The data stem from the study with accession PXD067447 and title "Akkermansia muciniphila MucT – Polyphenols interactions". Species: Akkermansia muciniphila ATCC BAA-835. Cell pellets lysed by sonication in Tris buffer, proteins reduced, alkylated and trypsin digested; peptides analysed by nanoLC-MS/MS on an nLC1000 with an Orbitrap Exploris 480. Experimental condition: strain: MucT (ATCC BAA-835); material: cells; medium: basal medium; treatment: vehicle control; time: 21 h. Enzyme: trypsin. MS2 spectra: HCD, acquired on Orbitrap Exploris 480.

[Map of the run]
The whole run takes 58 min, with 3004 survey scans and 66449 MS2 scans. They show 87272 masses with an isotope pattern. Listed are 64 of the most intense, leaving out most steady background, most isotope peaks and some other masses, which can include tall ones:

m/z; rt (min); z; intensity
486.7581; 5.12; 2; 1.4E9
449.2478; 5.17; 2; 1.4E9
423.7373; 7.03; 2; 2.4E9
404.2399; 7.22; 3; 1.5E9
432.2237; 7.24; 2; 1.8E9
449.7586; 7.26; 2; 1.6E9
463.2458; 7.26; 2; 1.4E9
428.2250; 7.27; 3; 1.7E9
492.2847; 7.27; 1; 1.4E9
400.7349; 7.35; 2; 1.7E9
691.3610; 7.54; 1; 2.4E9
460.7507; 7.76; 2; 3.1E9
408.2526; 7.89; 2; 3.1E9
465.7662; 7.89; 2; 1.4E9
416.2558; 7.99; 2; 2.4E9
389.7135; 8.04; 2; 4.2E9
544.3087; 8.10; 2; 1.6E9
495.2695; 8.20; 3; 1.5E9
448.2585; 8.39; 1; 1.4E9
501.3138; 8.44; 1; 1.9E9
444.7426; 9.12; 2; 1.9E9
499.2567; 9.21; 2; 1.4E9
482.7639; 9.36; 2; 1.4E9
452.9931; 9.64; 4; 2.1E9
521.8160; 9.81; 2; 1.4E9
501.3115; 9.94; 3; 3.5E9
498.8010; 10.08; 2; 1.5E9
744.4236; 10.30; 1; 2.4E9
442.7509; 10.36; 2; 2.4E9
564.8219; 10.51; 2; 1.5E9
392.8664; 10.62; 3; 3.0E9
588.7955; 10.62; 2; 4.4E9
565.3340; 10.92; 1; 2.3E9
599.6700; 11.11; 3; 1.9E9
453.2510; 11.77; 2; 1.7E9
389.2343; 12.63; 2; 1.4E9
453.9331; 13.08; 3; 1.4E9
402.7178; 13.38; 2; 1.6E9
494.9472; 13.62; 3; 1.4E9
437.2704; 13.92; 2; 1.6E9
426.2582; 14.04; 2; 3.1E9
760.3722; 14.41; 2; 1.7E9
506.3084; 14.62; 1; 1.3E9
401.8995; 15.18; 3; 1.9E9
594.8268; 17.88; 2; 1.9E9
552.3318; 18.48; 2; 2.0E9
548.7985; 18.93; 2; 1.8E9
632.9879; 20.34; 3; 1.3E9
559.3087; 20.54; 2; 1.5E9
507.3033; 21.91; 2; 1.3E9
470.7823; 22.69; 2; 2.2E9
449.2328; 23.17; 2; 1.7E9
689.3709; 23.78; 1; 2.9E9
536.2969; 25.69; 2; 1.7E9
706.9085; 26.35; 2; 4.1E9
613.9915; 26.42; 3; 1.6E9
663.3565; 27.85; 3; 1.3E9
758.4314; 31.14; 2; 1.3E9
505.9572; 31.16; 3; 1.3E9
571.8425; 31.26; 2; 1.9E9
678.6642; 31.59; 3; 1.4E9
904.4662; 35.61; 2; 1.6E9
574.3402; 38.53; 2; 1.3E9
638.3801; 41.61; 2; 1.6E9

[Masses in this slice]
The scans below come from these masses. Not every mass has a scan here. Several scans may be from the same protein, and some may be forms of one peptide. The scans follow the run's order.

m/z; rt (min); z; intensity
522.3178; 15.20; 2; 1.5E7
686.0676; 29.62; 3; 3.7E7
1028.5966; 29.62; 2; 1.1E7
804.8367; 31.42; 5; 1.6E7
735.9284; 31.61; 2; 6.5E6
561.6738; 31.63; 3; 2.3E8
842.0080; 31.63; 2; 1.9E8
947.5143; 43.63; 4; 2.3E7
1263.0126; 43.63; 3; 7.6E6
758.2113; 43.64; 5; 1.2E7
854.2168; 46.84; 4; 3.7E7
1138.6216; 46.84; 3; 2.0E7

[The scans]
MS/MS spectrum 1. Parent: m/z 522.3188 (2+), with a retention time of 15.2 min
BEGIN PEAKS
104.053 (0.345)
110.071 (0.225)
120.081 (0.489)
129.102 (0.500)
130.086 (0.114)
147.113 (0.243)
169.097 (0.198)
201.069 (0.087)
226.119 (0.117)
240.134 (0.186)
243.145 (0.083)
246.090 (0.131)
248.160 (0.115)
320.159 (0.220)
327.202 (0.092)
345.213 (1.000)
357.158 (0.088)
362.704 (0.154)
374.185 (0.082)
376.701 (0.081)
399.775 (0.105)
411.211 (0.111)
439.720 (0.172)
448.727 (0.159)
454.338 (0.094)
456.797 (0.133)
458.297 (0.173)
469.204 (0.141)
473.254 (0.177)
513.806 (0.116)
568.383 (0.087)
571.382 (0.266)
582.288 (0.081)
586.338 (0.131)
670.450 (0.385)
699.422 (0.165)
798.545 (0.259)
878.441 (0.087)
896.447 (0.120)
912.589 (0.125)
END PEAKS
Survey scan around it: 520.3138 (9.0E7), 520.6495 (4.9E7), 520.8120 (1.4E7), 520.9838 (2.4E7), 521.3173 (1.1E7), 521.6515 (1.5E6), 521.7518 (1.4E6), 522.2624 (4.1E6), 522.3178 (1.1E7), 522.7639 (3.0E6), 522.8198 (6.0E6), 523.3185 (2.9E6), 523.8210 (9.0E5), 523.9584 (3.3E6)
Candidates:
* MNKVLIPTK (near certain, 99%)
Source protein: D-3-phosphoglycerate dehydrogenase (Amuc_0705, B2UQ07)
Explained peaks: 147.113 y1, 248.160 y2, 345.213 y3, 458.297 y4, 571.382 y5, 670.450 y6, 798.545 y7, 399.775 y7^2, 912.589 y8, 456.797 y8^2, 246.090 b2, 374.185 b3, 473.254 b4, 586.338 b5, 699.422 b6, 129.102 y1-H2O, 130.086 y1-NH3, 327.202 y3-H2O, 357.158 b3-NH3, 513.806 precursor-NH3^2, 243.145 int NK, 454.338 int KVLI, 104.053 immonium M

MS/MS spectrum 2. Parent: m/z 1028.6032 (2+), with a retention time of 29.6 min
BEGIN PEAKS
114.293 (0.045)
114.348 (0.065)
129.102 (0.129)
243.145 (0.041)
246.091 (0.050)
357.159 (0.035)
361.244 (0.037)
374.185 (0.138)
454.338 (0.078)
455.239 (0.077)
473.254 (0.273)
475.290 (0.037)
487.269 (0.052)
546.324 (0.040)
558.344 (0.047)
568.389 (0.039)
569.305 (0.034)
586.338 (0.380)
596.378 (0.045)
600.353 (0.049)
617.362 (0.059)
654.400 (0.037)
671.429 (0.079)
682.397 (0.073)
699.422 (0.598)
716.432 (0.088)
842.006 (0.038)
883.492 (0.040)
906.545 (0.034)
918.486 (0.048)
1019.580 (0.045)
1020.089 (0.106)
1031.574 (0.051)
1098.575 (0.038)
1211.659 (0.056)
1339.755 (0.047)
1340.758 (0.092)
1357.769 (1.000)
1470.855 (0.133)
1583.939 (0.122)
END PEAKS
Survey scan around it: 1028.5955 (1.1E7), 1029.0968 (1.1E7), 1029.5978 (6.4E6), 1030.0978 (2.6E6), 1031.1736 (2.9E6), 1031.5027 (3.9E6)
Compared with scan 1, this peptide measures about 1012.57 Da heavier. Shared peaks include that scan's b2, b3, b4, b5 and b6. Shifted by that mass: that scan's y3 to 1357.769 (y13 here), y4 to 1470.855 (y14 here), y5 to 1583.939 (y15 here).
Candidates:
* MNKVLIPTKLSDVAANTLK (very likely, 90%)
Source protein: D-3-phosphoglycerate dehydrogenase (Amuc_0705, B2UQ07)
Explained peaks: 361.244 y3, 475.290 y4, 546.324 y5, 617.362 y6, 716.432 y7, 918.486 y9, 1031.574 y10, 1357.769 y13, 1470.855 y14, 1583.939 y15, 842.006 y16^2, 246.091 b2, 374.185 b3, 473.254 b4, 586.338 b5, 699.422 b6, 1340.758 b12, 129.102 y1-H2O, 1339.755 y13-H2O, 357.159 b3-NH3, 455.239 b4-H2O, 569.305 b5-NH3, 682.397 b6-NH3, 558.344 a5, 671.429 a6, 1019.580 precursor-H2O^2, 1020.089 precursor-NH3^2, 243.145 int NK, 454.338 int KVLI

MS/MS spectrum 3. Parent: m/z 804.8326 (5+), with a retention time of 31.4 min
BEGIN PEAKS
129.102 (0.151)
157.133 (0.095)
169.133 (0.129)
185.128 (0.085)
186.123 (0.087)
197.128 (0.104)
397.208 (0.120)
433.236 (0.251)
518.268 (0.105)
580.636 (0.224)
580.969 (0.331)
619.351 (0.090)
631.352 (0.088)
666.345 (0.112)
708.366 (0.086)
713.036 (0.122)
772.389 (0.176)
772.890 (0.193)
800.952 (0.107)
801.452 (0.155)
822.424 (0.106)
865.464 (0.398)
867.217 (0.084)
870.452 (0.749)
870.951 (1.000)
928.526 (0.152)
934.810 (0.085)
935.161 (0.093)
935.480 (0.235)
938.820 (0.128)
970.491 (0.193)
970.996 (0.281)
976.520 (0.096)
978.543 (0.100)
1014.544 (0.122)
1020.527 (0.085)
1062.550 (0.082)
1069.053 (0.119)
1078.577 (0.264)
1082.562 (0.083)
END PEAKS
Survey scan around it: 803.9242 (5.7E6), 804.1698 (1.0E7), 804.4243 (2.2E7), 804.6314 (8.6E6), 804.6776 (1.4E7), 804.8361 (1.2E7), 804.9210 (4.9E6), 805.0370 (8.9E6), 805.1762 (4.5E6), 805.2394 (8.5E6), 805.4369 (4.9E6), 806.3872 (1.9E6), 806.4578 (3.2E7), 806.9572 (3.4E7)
Candidates:
* AAGK[Acetyl]NIGYLTDVHPKDAPGEKPSAAVADLILPHLGANTR (toss-up, 40%)
* AAGKNIGYLTDVHPKDAPGEK[Acetyl]PSAAVADLILPHLGANTR (long shot, 10%)
* AAGKNIGYLTDVHPK[Acetyl]DAPGEKPSAAVADLILPHLGANTR (long shot, 10%)
Localization is not certain.
Source protein: a variant or close relative of D-3-phosphoglycerate dehydrogenase (Amuc_0705, B2UQ07), if the peptide is right
Explained peaks (first sequence): 518.268 y5, 631.352 y6, 865.464 y8, 433.236 y8^2, 978.543 y9

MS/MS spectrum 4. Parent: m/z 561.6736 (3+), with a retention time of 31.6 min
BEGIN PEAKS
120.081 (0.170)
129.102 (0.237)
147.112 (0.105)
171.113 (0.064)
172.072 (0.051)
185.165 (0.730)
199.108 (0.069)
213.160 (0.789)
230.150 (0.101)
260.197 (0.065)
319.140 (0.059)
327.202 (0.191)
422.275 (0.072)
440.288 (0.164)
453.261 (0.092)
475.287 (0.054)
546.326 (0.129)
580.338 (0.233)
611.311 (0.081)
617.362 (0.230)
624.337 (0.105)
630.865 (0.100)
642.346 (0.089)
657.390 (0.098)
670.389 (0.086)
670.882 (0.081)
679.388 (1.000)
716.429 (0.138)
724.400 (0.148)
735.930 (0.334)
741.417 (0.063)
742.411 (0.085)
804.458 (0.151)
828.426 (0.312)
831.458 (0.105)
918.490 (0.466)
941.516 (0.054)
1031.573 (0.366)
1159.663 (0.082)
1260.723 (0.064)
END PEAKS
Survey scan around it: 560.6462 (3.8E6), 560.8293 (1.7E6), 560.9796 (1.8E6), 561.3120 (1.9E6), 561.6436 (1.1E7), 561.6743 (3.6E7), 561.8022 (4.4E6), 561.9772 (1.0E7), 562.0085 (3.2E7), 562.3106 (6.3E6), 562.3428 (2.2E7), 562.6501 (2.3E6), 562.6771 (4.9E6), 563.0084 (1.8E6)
Against scan 2, the neutral mass is about 373.19 Da lighter. Recurring here: that scan's y4, y5, y6, y7, y9 and y10.
Candidates:
* VLIPTKLSDVAANTLK (near certain, 99%)
Source protein: D-3-phosphoglycerate dehydrogenase (Amuc_0705, B2UQ07)
Explained peaks: 147.112 y1, 260.197 y2, 475.287 y4, 546.326 y5, 617.362 y6, 716.429 y7, 831.458 y8, 918.490 y9, 1031.573 y10, 1159.663 y11, 580.338 y11^2, 1260.723 y12, 630.865 y12^2, 679.388 y13^2, 453.261 y13^3, 735.930 y14^2, 213.160 b2, 129.102 y1-H2O, 185.165 a2, 171.113 int VA, 199.108 int PT, 230.150 int TK, 327.202 int PTK, 440.288 int IPTK, 642.346 int PTKLSD
Apparently also in the isolation window: ESGKVQIIGFGTFATK, 3+, precursor 561.64. Ions: 624.337 y6, 742.411 b7, 828.426 y8, 941.516 y9

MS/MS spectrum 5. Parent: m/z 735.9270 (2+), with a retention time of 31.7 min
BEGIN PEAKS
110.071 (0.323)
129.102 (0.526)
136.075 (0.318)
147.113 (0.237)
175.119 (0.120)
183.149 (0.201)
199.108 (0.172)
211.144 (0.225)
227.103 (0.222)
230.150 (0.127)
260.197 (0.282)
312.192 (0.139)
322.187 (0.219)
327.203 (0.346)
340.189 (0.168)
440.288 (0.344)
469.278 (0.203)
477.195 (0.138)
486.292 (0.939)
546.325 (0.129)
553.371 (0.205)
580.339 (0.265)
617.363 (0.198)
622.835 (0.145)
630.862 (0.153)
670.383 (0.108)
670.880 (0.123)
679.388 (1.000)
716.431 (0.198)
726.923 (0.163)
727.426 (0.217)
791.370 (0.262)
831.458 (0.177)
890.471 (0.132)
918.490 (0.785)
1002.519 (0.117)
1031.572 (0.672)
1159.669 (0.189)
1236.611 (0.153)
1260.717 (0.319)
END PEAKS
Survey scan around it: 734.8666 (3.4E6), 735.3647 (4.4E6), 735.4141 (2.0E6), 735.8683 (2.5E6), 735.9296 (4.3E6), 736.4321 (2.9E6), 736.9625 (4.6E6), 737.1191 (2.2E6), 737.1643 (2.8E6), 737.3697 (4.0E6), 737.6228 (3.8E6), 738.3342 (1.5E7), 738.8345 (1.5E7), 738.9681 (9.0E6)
Compared with scan 4, this peptide measures about 212.16 Da lighter. The two peak together, so the shorter may have broken off the longer in the ion source. Recurring here: scan 4's y8, y9, y10, y11, y11^2, y12, y12^2 and y13^2.
Candidates:
* IPTKLSDVAANTLK (near certain, 99%)
Source protein: D-3-phosphoglycerate dehydrogenase (Amuc_0705, B2UQ07)
Explained peaks: 147.113 y1, 260.197 y2, 546.325 y5, 617.363 y6, 716.431 y7, 831.458 y8, 918.490 y9, 1031.572 y10, 1159.669 y11, 580.339 y11^2, 1260.717 y12, 630.862 y12^2, 679.388 y13^2, 211.144 b2, 312.192 b3, 440.288 b4, 553.371 b5, 129.102 y1-H2O, 670.383 y13-H2O^2, 670.880 y13-NH3^2, 183.149 a2, 726.923 precursor-H2O^2, 199.108 int PT, 230.150 int TK, 327.203 int PTK, 727.426 precursor-H2O^2+i

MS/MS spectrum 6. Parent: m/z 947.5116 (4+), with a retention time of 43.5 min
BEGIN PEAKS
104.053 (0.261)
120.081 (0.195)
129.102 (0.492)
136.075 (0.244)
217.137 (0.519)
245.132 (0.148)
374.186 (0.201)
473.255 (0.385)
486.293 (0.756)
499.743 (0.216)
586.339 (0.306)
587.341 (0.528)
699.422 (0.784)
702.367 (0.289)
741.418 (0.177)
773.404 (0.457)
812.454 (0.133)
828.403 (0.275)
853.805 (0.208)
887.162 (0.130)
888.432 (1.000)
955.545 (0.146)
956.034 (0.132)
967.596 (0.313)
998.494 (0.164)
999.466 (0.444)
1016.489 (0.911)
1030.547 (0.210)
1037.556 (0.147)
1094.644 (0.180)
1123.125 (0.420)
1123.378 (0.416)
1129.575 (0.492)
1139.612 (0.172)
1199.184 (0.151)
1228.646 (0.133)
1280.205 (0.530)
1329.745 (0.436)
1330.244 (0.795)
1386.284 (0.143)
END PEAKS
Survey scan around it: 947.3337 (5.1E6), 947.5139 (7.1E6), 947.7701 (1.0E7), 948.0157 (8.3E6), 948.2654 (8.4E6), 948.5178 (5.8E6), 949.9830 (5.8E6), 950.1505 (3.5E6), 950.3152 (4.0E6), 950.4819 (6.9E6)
Compared with scan 2, the neutral mass is about 1730.83 Da heavier. Recurring here: scan 2's b3, b4, b5 and b6.
Candidates:
* MNKVLIPTKLSDVAANTLKTAGYEVIQDADTPLEK (very likely, 90%)
Source protein: D-3-phosphoglycerate dehydrogenase (Amuc_0705, B2UQ07)
Explained peaks: 486.293 y4, 587.341 y5, 702.367 y6, 773.404 y7, 888.432 y8, 1016.489 y9, 1129.575 y10, 1228.646 y11, 374.186 b3, 473.255 b4, 586.339 b5, 699.422 b6, 955.545 b18^2, 1280.205 b24^2, 853.805 b24^3, 1329.745 b25^2, 1386.284 b26^2, 129.102 y1-H2O, 999.466 y9-NH3, 499.743 y9-H2O^2, 104.053 immonium M, 136.075 immonium Y, 1330.244 b25^2+i

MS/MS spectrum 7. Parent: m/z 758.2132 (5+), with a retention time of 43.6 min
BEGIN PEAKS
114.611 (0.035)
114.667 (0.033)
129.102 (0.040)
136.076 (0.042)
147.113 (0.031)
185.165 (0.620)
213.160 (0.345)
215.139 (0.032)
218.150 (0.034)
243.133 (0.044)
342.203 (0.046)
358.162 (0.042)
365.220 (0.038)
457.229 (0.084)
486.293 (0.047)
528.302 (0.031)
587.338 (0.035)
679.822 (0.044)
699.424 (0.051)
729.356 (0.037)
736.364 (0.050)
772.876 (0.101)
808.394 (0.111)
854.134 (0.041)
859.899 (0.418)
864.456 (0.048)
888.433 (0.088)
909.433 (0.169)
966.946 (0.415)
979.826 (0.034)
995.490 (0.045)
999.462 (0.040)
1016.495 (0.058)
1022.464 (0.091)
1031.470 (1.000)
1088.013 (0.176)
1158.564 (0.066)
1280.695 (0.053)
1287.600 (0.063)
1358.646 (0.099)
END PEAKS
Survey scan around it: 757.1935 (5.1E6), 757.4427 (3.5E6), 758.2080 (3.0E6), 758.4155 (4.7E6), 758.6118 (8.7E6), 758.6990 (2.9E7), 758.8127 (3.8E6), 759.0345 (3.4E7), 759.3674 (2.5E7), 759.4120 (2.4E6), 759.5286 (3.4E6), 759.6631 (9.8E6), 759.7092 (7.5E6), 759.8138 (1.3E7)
The same neutral mass as scan 6, at another charge and at about the same time. Shared peaks include that scan's b6, y4, y5, y8 and y9.
Candidates:
* MNKVLIPTKLSDVAANTLKTAGYEVIQDADTPLEK (toss-up, 60%)
Source protein: D-3-phosphoglycerate dehydrogenase (Amuc_0705, B2UQ07), if the peptide is right
Explained peaks: 147.113 y1, 486.293 y4, 587.338 y5, 888.433 y8, 1016.495 y9, 699.424 b6, 129.102 y1-H2O, 999.462 y9-NH3, 136.076 immonium Y
Apparently also in the isolation window: VLEDVCASVAEYMKNQEFAK, 3+, precursor 758.70. Ions: 213.160 b2, 218.150 y2, 342.203 b3, 365.220 y3, 457.229 b4, 736.364 y6, 864.456 y7, 1158.564 y9, 1287.600 y10, 1358.646 y11

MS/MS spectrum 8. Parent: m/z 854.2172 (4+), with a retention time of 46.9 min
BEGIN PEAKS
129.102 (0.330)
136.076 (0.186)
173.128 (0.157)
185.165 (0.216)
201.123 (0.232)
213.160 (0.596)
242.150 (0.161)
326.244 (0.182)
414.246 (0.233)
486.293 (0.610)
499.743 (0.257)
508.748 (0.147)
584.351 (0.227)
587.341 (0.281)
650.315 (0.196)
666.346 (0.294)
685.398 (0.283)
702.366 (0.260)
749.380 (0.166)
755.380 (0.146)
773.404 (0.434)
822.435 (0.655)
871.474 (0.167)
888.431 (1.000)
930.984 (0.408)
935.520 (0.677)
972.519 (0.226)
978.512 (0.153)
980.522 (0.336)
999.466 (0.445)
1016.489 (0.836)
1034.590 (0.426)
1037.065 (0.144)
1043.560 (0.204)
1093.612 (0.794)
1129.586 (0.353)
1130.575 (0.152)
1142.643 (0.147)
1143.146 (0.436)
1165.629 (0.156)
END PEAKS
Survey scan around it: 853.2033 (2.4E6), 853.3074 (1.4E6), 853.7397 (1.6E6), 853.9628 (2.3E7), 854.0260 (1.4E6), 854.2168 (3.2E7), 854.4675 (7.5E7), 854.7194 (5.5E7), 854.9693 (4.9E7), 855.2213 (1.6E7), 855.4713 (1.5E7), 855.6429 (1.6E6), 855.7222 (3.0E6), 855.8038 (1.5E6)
Relative to scan 6, this peptide measures about 373.18 Da lighter. The peaks in common include scan 6's y4, y5, y6, y7, y8 and y9. Shifted by that mass, divided by the ion's charge: that scan's b5 to 213.160 (b2 here), b6 to 326.244 (b3 here), b24^2 to 1093.612 (b21^2 here), b25^2 to 1143.146 (b22^2 here).
Candidates:
* VLIPTKLSDVAANTLKTAGYEVIQDADTPLEK (very likely, 90%)
Source protein: D-3-phosphoglycerate dehydrogenase (Amuc_0705, B2UQ07)
Explained peaks: 486.293 y4, 587.341 y5, 702.366 y6, 773.404 y7, 888.431 y8, 1016.489 y9, 508.748 y9^2, 213.160 b2, 326.244 b3, 1093.612 b21^2, 1143.146 b22^2, 129.102 y1-H2O, 999.466 y9-NH3, 499.743 y9-H2O^2, 1130.575 y21-NH3^2, 185.165 a2, 242.150 int IQ, 136.076 immonium Y
Apparently also in the isolation window: SLLNNMVIGVSEGFVK, 2+, precursor 853.96. Ions: 201.123 b2, 666.346 y6, 822.435 y8, 935.520 y9, 1034.590 y10, 1165.629 y11

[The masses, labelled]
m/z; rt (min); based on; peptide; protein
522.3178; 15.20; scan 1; MNKVLIPTK; D-3-phosphoglycerate dehydrogenase (B2UQ07)
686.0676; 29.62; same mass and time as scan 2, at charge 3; MNKVLIPTKLSDVAANTLK; D-3-phosphoglycerate dehydrogenase (B2UQ07)
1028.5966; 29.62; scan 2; MNKVLIPTKLSDVAANTLK; D-3-phosphoglycerate dehydrogenase (B2UQ07)
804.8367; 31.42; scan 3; AAGK[Acetyl]NIGYLTDVHPKDAPGEKPSAAVADLILPHLGANTR (only a guess); a variant or close relative of D-3-phosphoglycerate dehydrogenase (B2UQ07), if the peptide is right
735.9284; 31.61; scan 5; IPTKLSDVAANTLK; D-3-phosphoglycerate dehydrogenase (B2UQ07)
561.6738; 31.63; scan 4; VLIPTKLSDVAANTLK; D-3-phosphoglycerate dehydrogenase (B2UQ07)
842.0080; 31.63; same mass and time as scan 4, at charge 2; VLIPTKLSDVAANTLK; D-3-phosphoglycerate dehydrogenase (B2UQ07)
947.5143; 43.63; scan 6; MNKVLIPTKLSDVAANTLKTAGYEVIQDADTPLEK; D-3-phosphoglycerate dehydrogenase (B2UQ07)
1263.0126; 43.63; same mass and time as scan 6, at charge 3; MNKVLIPTKLSDVAANTLKTAGYEVIQDADTPLEK; D-3-phosphoglycerate dehydrogenase (B2UQ07)
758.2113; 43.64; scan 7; MNKVLIPTKLSDVAANTLKTAGYEVIQDADTPLEK (uncertain); D-3-phosphoglycerate dehydrogenase (B2UQ07), if the peptide is right
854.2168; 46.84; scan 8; VLIPTKLSDVAANTLKTAGYEVIQDADTPLEK; D-3-phosphoglycerate dehydrogenase (B2UQ07)
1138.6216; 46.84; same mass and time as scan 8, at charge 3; VLIPTKLSDVAANTLKTAGYEVIQDADTPLEK; D-3-phosphoglycerate dehydrogenase (B2UQ07)

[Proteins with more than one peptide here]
- Scans 1, 2, 4, 5, 6 and 8: 6 peptides of D-3-phosphoglycerate dehydrogenase (Amuc_0705, B2UQ07). These scans cover residues 1-35 of its 523 residues. Scans 3 and 7 may belong here too.